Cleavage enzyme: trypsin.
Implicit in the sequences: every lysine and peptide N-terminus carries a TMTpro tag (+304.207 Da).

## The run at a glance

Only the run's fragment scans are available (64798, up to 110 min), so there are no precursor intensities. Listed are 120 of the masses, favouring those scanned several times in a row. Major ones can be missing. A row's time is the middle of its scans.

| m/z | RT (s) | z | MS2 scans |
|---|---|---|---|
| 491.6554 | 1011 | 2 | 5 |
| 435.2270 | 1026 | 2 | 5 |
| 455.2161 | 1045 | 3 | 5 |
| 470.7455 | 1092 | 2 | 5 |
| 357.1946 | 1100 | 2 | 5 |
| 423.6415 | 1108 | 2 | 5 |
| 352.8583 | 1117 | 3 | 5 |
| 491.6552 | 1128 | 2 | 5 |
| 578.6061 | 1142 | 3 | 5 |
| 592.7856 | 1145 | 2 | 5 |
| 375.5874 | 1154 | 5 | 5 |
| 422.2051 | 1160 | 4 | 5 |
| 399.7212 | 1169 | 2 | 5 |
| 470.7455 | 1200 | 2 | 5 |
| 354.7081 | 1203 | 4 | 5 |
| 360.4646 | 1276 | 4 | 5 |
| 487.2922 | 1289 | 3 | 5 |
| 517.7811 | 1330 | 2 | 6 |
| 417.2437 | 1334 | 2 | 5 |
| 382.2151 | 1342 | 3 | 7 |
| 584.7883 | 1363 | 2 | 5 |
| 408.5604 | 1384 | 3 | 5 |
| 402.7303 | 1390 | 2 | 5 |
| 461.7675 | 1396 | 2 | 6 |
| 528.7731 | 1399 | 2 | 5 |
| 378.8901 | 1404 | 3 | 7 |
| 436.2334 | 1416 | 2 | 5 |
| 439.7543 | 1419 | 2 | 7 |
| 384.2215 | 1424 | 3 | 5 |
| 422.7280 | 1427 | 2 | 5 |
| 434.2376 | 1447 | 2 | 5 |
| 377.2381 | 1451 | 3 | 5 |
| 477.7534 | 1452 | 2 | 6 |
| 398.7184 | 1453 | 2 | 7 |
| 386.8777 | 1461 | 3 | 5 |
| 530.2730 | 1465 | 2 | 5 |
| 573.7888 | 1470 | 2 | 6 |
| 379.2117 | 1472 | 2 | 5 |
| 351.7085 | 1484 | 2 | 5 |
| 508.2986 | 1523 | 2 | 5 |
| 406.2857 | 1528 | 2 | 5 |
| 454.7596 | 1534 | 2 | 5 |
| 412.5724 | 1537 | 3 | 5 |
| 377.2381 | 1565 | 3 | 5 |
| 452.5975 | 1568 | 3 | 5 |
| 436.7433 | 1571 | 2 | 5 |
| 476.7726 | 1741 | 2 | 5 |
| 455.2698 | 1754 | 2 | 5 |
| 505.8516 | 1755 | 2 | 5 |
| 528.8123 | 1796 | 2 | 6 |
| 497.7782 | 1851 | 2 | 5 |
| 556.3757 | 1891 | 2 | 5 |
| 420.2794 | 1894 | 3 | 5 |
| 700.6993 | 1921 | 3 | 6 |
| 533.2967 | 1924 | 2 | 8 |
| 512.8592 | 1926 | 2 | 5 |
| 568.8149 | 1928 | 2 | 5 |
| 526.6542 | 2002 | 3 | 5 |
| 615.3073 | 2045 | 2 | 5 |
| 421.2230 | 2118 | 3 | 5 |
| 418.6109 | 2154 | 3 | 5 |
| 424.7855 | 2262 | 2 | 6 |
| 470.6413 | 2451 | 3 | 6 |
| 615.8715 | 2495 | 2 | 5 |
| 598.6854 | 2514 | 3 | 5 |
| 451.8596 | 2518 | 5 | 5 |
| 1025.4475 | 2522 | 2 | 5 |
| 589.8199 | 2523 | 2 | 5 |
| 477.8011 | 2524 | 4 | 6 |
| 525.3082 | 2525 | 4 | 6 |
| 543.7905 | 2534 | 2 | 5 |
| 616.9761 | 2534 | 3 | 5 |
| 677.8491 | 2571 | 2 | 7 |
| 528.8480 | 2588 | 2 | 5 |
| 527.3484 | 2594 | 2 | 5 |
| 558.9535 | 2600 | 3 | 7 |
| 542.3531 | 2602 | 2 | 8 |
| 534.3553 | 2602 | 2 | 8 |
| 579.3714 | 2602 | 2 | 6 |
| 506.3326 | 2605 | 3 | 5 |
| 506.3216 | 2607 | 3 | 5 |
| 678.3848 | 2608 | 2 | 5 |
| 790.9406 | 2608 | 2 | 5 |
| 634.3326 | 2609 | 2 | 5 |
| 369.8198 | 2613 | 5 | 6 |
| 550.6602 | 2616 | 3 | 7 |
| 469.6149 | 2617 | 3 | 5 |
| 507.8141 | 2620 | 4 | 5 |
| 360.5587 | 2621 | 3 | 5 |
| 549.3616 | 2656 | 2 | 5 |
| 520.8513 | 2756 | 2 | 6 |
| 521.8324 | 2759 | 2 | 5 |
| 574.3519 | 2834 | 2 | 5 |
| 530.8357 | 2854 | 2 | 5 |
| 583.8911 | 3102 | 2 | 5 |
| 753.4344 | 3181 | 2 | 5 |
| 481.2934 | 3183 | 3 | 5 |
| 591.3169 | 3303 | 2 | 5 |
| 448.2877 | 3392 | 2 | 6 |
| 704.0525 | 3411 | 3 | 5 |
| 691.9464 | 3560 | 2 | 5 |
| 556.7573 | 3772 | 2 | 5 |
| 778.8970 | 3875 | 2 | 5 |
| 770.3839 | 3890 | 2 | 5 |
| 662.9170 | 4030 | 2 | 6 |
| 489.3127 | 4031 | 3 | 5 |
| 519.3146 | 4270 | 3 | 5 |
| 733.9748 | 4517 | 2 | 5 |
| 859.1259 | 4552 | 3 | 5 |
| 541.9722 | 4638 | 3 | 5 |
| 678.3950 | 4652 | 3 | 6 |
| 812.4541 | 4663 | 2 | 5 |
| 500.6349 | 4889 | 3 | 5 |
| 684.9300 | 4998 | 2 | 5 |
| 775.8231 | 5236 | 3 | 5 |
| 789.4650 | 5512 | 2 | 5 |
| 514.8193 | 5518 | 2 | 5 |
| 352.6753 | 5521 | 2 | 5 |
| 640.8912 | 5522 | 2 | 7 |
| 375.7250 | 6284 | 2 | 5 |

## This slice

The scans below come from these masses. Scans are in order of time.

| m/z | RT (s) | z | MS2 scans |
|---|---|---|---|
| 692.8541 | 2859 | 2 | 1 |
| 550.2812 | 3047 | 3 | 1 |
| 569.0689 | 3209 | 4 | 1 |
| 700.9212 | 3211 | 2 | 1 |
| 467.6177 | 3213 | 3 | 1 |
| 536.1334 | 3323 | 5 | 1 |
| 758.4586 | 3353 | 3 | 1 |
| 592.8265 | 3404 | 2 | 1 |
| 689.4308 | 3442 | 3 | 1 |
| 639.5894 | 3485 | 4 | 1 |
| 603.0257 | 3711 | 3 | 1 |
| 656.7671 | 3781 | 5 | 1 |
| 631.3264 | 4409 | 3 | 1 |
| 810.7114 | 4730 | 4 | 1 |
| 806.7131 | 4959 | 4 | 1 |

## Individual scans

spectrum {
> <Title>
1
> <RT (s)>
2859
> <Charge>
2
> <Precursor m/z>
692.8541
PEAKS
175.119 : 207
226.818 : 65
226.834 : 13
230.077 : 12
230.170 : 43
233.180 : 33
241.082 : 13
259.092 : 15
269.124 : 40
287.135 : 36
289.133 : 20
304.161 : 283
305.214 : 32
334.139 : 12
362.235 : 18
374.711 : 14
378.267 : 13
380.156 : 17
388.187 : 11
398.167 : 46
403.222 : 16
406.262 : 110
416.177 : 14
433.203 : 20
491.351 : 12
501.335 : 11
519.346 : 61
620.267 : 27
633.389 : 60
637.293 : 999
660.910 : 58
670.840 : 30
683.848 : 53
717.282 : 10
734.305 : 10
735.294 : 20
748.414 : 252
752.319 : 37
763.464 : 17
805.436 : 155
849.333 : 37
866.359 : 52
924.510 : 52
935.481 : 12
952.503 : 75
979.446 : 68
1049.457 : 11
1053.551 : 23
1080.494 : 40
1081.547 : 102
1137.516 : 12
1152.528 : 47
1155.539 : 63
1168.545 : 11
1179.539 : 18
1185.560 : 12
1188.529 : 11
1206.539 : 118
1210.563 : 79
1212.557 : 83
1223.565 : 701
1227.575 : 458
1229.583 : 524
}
Suggested sequence: TINDGFEER
Confidence: very strong
Also possible: -
Ions assigned: y1 (175.119); internal-ND (230.077); internal-EE-H2O (241.082); internal-EE (259.092); y2-NH3 (287.135); y2 (304.161); tag ion (305.214); internal-GFE (334.139); a1 (378.267); b1 (406.262); y3-NH3 (416.177); y3 (433.203); a2 (491.351); b2-H2O (501.335); b2 (519.346); y5-NH3 (620.267); b3 (633.389); y5 (637.293); p-H2O++ (683.848); y6-H2O (734.305); y6-NH3 (735.294); b4 (748.414); y6 (752.319); b5 (805.436); y7-NH3 (849.333); y7 (866.359); a6 (924.510); b6-NH3 (935.481); b6 (952.503); y8 (979.446); a7 (1053.551); b7 (1081.547)

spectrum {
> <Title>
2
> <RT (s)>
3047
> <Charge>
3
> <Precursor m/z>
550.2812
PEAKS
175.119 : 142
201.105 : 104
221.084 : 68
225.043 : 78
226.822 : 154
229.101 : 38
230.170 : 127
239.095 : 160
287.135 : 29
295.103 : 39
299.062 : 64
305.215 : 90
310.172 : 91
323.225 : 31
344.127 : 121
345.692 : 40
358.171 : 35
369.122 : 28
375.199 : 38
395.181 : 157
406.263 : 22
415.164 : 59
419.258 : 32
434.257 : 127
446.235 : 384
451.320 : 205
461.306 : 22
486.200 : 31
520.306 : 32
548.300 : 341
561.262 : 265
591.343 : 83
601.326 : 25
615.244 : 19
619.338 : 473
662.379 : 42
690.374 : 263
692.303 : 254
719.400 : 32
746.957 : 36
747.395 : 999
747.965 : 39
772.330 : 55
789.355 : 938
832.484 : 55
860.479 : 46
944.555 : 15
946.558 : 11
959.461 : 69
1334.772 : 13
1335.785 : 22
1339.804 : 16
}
Suggested sequence: ENAAGIPMDAAER
Confidence: very strong
Also possible: -
Ions assigned: y1 (175.119); internal-PM-CO (201.105); internal-PM (229.101); y2-NH3 (287.135); tag ion (305.215); internal-PMD (344.127); y3-NH3 (358.171); y3 (375.199); y7++ (395.181); a1 (406.263); internal-PMDA (415.164); b1 (434.257); y4 (446.235); internal-PMDAA (486.200); a2 (520.306); b2 (548.300); y5 (561.262); a3 (591.343); b3-H2O (601.326); internal-PMDAAE (615.244); b3 (619.338); a4 (662.379); b4 (690.374); y6 (692.303); a5 (719.400); b5 (747.395); y7-NH3 (772.330); y7 (789.355); a6 (832.484); b6 (860.479); y9 (959.461)

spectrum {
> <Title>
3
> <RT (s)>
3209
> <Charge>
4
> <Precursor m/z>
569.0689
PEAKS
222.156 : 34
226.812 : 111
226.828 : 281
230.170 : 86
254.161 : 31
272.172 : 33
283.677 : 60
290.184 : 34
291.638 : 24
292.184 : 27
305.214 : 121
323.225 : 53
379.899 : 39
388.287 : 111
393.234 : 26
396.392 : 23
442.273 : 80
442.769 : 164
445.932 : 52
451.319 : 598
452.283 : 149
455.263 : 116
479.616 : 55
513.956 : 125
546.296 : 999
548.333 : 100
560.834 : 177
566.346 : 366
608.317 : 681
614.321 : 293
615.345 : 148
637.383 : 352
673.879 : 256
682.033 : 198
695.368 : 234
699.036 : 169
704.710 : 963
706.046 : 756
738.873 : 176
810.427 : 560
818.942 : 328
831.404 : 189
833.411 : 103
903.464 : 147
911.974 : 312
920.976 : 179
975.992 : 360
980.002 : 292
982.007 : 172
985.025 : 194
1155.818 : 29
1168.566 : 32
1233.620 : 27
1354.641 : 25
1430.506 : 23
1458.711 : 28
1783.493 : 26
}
Suggested sequence: FYLRPRPETGDADK
Confidence: strong
Also possible: -
Ions assigned: internal-RP (254.161); y2++ (283.677); tag ion (305.214); b6+++ (379.899); b4++ (442.769); y1 (451.319); b1 (452.283); b8+++ (455.263); b11+++ (546.296); y2-H2O (548.333); b6-NH3++ (560.834); y2 (566.346); b13+++ (608.317); b2 (615.345); y3 (637.383); b8-NH3++ (673.879); y10++ (695.368); b11-NH3++ (810.427); b11++ (818.942); b13-NH3++ (903.464); b13++ (911.974)

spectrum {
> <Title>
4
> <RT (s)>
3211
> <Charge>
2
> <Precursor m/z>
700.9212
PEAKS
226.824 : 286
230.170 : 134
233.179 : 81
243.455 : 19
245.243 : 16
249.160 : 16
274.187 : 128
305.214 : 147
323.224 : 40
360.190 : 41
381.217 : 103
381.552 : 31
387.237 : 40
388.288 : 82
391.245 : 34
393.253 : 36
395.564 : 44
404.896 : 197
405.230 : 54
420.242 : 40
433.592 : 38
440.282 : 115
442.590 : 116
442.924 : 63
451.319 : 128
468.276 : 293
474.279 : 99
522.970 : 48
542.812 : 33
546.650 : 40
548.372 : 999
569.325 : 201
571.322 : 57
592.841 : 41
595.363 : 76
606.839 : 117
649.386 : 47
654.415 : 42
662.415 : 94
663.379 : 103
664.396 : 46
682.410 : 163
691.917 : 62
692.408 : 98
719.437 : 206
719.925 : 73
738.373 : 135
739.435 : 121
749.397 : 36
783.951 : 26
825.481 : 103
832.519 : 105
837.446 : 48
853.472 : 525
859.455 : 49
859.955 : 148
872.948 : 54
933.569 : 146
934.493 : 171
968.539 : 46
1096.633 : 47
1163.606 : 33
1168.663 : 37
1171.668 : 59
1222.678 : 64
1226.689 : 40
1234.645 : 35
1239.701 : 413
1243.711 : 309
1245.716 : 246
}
Suggested sequence: YTLGNPK
Confidence: very strong
Also possible: -
Ions assigned: tag ion (305.214); a1 (440.282); y1 (451.319); b1 (468.276); y2 (548.372); b2 (569.325); a3 (654.415); y3 (662.415); b3-H2O (664.396); b3 (682.410); p-H2O++ (691.917); p-NH3++ (692.408); y4 (719.437); b4 (739.435); a5 (825.481); y5 (832.519); b5 (853.472); y6 (933.569)

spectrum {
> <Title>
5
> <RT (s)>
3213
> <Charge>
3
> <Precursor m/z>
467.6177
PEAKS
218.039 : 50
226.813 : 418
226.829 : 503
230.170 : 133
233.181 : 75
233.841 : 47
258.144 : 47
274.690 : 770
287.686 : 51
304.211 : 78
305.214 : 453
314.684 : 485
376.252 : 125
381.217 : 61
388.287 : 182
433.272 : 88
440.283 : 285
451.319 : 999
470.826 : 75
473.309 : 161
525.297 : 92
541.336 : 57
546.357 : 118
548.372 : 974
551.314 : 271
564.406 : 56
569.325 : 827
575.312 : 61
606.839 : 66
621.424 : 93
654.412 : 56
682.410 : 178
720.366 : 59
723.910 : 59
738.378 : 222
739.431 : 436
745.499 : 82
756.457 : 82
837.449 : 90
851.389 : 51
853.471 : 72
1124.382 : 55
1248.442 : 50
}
The same neutral mass as scan 4, in a different charge state and at about the same time. Recurring here: scan 4's b2, b3, b4, b5, y1 and y2.
Suggested sequence: YTLGNPK
Confidence: strong
Also possible: -
Ions assigned: y2++ (274.690); tag ion (305.214); a1 (440.283); y1 (451.319); a2 (541.336); y2 (548.372); b2-H2O (551.314); b2 (569.325); a3 (654.412); b3 (682.410); b4 (739.431); b5 (853.471)

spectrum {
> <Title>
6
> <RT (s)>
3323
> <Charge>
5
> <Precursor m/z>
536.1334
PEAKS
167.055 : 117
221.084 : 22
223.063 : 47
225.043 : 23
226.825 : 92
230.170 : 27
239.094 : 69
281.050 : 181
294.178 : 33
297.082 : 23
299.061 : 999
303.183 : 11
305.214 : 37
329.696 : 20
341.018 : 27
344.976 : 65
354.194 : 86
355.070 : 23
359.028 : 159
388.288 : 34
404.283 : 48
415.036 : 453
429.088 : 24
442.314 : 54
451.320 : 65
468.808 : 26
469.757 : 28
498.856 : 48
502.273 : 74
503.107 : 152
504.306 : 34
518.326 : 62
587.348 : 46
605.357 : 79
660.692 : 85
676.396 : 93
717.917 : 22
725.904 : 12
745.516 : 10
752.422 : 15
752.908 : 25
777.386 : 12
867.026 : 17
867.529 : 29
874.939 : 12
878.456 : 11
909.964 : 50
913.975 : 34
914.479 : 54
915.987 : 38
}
Suggested sequence: VNSALSKDEQIKK
Confidence: strong
Also possible: -
Ions assigned: tag ion (305.214); b1 (404.283); y2++ (442.314); y1 (451.320); y3++ (498.856); b2 (518.326); b3-H2O (587.348); b3 (605.357); b4 (676.396)

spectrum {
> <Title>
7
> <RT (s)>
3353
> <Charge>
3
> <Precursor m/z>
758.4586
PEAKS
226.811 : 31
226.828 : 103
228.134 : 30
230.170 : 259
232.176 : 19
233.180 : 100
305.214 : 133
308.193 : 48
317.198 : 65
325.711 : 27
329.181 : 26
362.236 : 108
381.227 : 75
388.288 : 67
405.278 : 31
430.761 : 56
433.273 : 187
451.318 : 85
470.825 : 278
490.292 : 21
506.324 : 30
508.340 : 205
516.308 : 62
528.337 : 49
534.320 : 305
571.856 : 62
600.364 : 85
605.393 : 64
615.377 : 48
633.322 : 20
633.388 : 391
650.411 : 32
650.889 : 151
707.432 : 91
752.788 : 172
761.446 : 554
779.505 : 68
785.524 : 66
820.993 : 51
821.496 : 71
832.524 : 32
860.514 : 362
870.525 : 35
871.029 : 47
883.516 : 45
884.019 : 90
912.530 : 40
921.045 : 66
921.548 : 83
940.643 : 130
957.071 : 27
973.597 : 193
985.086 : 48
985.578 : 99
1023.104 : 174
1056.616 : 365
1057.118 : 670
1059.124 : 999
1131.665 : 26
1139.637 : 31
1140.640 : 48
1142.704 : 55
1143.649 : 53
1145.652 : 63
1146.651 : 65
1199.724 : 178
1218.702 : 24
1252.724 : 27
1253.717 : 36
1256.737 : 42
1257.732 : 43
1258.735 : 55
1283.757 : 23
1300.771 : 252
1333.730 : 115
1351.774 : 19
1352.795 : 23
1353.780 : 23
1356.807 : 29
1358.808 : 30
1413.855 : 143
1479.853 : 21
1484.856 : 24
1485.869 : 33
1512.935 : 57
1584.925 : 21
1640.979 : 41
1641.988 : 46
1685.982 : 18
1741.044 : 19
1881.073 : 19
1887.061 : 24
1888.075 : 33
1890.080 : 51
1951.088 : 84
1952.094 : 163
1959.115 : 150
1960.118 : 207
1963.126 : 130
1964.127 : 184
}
Suggested sequence: GATVQVITGSDKGK
Confidence: very strong
Also possible: -
Ions assigned: internal-VQ (228.134); tag ion (305.214); internal-TVQ (329.181); b1 (362.236); a2 (405.278); b2 (433.273); y1 (451.318); y3++ (470.825); a3 (506.324); y2 (508.340); b3-H2O (516.308); y4++ (528.337); b3 (534.320); y5++ (571.856); y6++ (600.364); a4 (605.393); b4-H2O (615.377); b4 (633.388); y7++ (650.889); y8++ (707.432); p-NH3+++ (752.788); b5 (761.446); y10++ (820.993); y10++ 13C (821.496); a6 (832.524); b6 (860.514); y11++ (870.525); y11++ 13C (871.029); b12++ (883.516); b12++ 13C (884.019); y12-NH3++ (912.530); y12++ (921.045); y12++ 13C (921.548); y3 (940.643); b7 (973.597); b9 (1131.665); y5 (1142.704); y6 (1199.724); b10 (1218.702); y7 (1300.771); b11 (1333.730); y8 (1413.855); y9 (1512.935); y10 (1640.979); y10 13C (1641.988)

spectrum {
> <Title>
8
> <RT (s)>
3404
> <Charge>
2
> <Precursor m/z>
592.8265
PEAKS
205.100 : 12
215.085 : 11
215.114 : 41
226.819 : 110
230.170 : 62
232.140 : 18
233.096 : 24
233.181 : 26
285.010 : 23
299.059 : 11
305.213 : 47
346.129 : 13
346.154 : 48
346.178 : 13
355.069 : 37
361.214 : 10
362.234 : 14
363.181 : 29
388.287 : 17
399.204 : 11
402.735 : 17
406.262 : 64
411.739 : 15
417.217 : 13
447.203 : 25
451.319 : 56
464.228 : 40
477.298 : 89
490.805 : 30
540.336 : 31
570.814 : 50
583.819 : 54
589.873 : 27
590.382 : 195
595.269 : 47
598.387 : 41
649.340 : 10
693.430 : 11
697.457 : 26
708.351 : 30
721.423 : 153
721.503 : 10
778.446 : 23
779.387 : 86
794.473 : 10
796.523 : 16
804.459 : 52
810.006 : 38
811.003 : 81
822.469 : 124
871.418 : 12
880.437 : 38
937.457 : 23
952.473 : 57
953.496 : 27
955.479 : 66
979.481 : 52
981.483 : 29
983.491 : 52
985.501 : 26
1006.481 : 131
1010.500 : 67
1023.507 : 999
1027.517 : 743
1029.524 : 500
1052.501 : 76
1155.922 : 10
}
Suggested sequence: TALMTMGR
Confidence: moderate
Also possible: TAIMTMGR - very weak
Ions assigned, taking the likeliest candidate: y2-NH3 (215.114); y2 (232.140); tag ion (305.213); y3-NH3 (346.154); internal-LMT (346.178); y3 (363.181); b1 (406.262); internal-ALMT (417.217); y4-NH3 (447.203); y4 (464.228); b2 (477.298); p-H2O++ (583.819); b3 (590.382); y5 (595.269); a4 (693.430); y6 (708.351); b4 (721.423); y7 (779.387); a5 (794.473); b5-H2O (804.459); b5 (822.469)

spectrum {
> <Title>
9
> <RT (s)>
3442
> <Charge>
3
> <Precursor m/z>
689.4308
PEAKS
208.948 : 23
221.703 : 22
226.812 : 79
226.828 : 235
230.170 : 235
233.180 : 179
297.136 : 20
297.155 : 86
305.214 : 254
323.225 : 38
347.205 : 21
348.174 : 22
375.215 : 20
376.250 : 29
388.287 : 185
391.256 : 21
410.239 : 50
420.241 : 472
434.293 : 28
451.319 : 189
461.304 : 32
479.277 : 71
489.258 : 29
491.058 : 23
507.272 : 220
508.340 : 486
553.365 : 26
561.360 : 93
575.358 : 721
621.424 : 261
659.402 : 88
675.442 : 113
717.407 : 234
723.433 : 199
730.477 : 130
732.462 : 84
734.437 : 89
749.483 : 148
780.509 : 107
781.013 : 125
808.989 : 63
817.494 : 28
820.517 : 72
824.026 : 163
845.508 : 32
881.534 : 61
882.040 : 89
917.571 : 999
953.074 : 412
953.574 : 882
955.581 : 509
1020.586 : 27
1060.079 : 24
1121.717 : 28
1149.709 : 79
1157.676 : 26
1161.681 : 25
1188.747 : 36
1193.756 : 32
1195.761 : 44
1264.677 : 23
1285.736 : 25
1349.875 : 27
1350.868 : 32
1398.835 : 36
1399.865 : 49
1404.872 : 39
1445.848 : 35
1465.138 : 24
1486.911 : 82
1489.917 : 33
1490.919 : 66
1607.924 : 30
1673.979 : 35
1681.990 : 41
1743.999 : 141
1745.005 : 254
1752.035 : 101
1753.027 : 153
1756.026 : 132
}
Suggested sequence: DSPIKPAQLGK
Confidence: very strong
Also possible: -
Ions assigned: internal-PAQ (297.155); tag ion (305.214); internal-PAQL (410.239); b1 (420.241); y1-NH3 (434.293); y1 (451.319); a2 (479.277); b2-H2O (489.258); b2 (507.272); y2 (508.340); b5++ (575.358); y3 (621.424); b7++ (659.402); y7++ (675.442); b4 (717.407); b8++ (723.433); internal-SPIK (730.477); y4-NH3 (732.462); y4 (749.483); y9++ (780.509); y9++ 13C (781.013); y5 (820.517); y10++ (824.026); y6 (917.571); a5 (1121.717); b5 (1149.709); y7 (1349.875); y7 13C (1350.868); b8 (1445.848)

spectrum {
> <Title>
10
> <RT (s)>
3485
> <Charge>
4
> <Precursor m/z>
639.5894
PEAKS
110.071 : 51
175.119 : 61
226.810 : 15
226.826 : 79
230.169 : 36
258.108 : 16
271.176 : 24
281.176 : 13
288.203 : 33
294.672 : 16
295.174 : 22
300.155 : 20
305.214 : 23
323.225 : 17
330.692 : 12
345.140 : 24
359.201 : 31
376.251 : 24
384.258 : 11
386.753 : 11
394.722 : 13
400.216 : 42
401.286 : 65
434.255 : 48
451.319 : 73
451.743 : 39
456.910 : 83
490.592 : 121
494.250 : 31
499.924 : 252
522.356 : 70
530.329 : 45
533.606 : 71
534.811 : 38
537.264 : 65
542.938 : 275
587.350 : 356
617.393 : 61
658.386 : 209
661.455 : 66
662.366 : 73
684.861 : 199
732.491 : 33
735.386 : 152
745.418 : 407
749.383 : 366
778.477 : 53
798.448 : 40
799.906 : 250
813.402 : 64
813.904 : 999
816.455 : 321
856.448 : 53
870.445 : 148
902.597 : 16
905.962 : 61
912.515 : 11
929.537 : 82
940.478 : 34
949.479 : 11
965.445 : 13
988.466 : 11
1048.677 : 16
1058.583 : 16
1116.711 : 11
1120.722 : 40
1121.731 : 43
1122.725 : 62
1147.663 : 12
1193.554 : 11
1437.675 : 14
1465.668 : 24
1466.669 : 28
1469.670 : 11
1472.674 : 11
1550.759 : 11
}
Suggested sequence: EVEHLRGENEELASAGEIIR
Confidence: very strong
Also possible: -
Ions assigned: H immonium (110.071); y1 (175.119); internal-AGE (258.108); y2-NH3 (271.176); y2 (288.203); internal-GEI (300.155); tag ion (305.214); internal-SAGE (345.140); y3-NH3 (384.258); b4++ (400.216); y3 (401.286); b1 (434.255); b9+++ (456.910); b10+++ (499.924); y4 (530.329); b6++ (534.811); b11+++ (542.938); y5 (587.350); y6 (658.386); b3 (662.366); b9++ (684.861); y7 (745.418); b10++ (749.383); y8-H2O (798.448); b11++ (813.904); y8 (816.455); b12++ (870.445); b13++ (905.962); b5 (912.515); y9 (929.537); b14-H2O++ (940.478); b14++ (949.479); y10 (1058.583)
Probably co-isolated: AGIAPIK/2 at m/z 639.42, with y1 (451.319); b4 (617.393); y3 (661.455); y4 (732.491); y6 (902.597)

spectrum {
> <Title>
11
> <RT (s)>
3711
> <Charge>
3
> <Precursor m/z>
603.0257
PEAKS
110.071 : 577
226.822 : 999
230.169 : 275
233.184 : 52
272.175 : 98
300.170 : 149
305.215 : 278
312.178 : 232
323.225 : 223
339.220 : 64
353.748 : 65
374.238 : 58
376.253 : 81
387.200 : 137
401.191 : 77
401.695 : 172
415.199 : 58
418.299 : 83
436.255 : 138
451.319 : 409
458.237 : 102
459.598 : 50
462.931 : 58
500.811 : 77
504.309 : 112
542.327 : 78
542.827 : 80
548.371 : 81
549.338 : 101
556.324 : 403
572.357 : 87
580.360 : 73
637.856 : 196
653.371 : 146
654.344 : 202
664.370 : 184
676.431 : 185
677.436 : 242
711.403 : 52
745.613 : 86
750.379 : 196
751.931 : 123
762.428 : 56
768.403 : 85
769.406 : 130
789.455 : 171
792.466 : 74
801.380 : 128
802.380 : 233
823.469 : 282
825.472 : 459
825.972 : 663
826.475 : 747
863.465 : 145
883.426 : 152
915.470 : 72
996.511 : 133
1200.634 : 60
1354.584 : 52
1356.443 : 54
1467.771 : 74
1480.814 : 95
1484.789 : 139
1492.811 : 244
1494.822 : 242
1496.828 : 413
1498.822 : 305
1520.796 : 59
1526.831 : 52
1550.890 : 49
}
Suggested sequence: MLDKMEK
Confidence: strong
Also possible: -
Ions assigned: tag ion (305.215); b1 (436.255); y1 (451.319); b2 (549.338); y4++ (572.357); y2 (580.360); b3 (664.370); y3 (711.403)

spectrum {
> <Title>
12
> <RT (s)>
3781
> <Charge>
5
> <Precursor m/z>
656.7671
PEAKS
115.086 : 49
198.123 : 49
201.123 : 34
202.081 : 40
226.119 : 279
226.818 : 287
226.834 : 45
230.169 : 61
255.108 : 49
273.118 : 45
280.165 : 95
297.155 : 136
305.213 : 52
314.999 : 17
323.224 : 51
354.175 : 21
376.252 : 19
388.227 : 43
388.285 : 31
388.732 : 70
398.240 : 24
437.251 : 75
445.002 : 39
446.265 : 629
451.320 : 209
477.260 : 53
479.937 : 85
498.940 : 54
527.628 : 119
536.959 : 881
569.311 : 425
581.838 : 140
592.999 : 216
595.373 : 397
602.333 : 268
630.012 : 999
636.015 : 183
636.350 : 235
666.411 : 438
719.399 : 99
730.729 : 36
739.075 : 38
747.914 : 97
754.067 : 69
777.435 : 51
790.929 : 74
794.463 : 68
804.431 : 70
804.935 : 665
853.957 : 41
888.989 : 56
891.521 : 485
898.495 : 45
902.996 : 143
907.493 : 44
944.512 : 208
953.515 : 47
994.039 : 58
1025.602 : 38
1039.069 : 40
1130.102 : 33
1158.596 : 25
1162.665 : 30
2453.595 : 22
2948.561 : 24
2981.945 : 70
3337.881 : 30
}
Suggested sequence: unknown

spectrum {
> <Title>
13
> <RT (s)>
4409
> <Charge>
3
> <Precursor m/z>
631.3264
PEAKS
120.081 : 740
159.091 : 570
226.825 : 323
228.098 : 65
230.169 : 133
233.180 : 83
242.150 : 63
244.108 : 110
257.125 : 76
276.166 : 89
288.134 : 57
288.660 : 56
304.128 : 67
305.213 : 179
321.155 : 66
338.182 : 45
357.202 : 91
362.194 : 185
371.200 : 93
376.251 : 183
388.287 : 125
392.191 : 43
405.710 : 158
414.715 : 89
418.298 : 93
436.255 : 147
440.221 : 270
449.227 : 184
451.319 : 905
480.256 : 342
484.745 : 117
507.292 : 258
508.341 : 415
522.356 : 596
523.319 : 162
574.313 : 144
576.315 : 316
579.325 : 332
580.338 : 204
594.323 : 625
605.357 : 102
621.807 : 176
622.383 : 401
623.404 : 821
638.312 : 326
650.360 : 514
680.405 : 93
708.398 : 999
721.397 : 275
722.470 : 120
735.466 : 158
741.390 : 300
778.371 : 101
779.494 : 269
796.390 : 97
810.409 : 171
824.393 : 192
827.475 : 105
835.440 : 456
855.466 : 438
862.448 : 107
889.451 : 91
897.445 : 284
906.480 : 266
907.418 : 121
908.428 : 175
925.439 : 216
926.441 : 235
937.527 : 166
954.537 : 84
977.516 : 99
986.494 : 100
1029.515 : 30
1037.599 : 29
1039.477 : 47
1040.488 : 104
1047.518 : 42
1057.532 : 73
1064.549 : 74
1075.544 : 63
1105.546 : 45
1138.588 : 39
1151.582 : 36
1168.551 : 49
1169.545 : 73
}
Suggested sequence: MASFSSAANAAVAAYR
Confidence: very strong
Also possible: -
Ions assigned: F immonium (120.081); internal-AAV (242.150); internal-AAN (257.125); tag ion (305.213); y2-NH3 (321.155); y2 (338.182); y3-NH3 (392.191); b1 (436.255); y4 (480.256); b2 (507.292); b3-H2O (576.315); y5 (579.325); b3 (594.323); y6 (650.360); y7 (721.397); b4 (741.390); b5-H2O (810.409); y8 (835.440); y9-NH3 (889.451); b6-H2O (897.445); y9 (906.480); y10 (977.516); b7 (986.494); y11-NH3 (1047.518); b8 (1057.532); y11 (1064.549); y12 (1151.582)
Probably co-isolated: M(ox)GEWTWGVTAK/3 at m/z 630.67, with y1 (451.319); y2 (522.356); y3 (623.404); b3 (638.312); y4 (722.470); y5 (779.494); b4 (824.393); b5 (925.439)

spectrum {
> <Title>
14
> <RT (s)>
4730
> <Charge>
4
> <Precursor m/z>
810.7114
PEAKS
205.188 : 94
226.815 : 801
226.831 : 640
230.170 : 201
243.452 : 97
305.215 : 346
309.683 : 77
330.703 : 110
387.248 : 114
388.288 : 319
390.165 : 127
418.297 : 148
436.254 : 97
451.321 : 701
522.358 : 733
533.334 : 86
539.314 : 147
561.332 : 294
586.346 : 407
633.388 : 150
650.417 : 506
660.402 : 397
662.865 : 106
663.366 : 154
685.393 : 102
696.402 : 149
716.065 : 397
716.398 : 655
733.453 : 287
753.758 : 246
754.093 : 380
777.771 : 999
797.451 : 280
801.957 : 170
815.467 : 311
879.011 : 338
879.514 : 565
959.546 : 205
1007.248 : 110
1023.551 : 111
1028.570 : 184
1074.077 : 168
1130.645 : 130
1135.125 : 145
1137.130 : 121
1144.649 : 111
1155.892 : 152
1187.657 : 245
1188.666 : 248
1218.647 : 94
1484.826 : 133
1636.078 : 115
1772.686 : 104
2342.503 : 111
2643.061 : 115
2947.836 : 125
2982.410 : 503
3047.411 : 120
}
Suggested sequence: AGQVLGELDHKPYEIALM(ox)QAK
Confidence: very strong
Also possible: -
Ions assigned: tag ion (305.215); internal-PYE (390.165); y1 (451.321); y2 (522.358); a3 (533.334); y7-NH3++ (539.314); b3 (561.332); b11+++ (586.346); y3-NH3 (633.388); y3 (650.417); b4 (660.402); b10++ (662.865); b10++ 13C (663.366); internal-DHK (685.393); b14+++ (716.065); b14+++ 13C (716.398); y4-CH4SO (733.453); b15+++ (753.758); b15+++ 13C (754.093); y4 (797.451); b11++ (879.011); b11++ 13C (879.514); b7 (959.546); b9 (1187.657); b9 13C (1188.666)

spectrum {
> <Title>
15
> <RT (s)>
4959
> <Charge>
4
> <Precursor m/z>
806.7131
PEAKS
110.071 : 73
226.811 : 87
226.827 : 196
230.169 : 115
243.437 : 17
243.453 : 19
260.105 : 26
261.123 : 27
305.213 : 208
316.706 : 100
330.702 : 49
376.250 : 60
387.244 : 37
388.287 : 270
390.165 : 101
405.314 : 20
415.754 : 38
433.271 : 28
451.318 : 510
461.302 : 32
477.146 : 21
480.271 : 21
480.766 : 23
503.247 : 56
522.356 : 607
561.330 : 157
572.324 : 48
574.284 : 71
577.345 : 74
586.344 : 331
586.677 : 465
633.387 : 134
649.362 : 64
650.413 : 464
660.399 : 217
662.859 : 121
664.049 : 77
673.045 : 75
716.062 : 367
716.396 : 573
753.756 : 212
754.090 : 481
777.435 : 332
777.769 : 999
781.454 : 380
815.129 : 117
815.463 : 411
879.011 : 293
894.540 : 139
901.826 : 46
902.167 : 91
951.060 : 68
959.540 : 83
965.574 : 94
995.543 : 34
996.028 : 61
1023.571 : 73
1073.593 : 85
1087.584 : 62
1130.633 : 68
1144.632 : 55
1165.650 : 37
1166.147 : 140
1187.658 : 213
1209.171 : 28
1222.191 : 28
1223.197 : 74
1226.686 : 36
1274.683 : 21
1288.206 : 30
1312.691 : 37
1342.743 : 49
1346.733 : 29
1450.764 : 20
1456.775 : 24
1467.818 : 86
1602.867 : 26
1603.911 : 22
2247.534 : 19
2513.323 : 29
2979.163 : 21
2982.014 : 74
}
Relative to scan 14, this peptide measures about 15.99 Da lighter. Recurring here: scan 14's b10++, b11++, b11+++, b14+++, b15+++, y1, y2 and y3. Shifted by that mass: that scan's y4 to 781.454.
Suggested sequence: AGQVLGELDHKPYEIALMQAK
Confidence: very strong
Also possible: -
Ions assigned: H immonium (110.071); internal-MQ (260.105); internal-PY (261.123); tag ion (305.213); b1 (376.250); internal-PYE (390.165); b2 (433.271); y1 (451.318); internal-PYEI (503.247); y2 (522.356); b3 (561.330); internal-PYEIA (574.284); b11+++ (586.344); b11+++ 13C (586.677); y3-NH3 (633.387); y3 (650.413); b4 (660.399); b10++ (662.859); b13+++ (673.045); b14+++ (716.062); b14+++ 13C (716.396); b15+++ (753.756); b15+++ 13C (754.090); b16+++ (777.435); y4 (781.454); b17+++ (815.129); b11++ (879.011); y5 (894.540); b7 (959.540); y6 (965.574); b14++ (1073.593); b16++ (1165.650); b9 (1187.658); b17++ (1222.191); b19-H2O++ (1342.743); y10 (1467.818)

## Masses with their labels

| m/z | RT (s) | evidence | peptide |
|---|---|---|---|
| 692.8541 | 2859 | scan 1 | TINDGFEER |
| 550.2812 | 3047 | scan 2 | ENAAGIPMDAAER |
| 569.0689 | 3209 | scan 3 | FYLRPRPETGDADK |
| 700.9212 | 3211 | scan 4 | YTLGNPK |
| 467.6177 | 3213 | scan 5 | YTLGNPK |
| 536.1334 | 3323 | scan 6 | VNSALSKDEQIKK |
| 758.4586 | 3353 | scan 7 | GATVQVITGSDKGK |
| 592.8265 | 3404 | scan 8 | TALMTMGR (I or L uncertain) |
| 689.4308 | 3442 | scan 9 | DSPIKPAQLGK |
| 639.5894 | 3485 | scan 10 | EVEHLRGENEELASAGEIIR |
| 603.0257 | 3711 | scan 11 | MLDKMEK |
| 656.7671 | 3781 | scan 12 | not assigned |
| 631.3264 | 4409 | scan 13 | MASFSSAANAAVAAYR |
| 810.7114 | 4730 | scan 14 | AGQVLGELDHKPYEIALM(ox)QAK |
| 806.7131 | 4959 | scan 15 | AGQVLGELDHKPYEIALMQAK |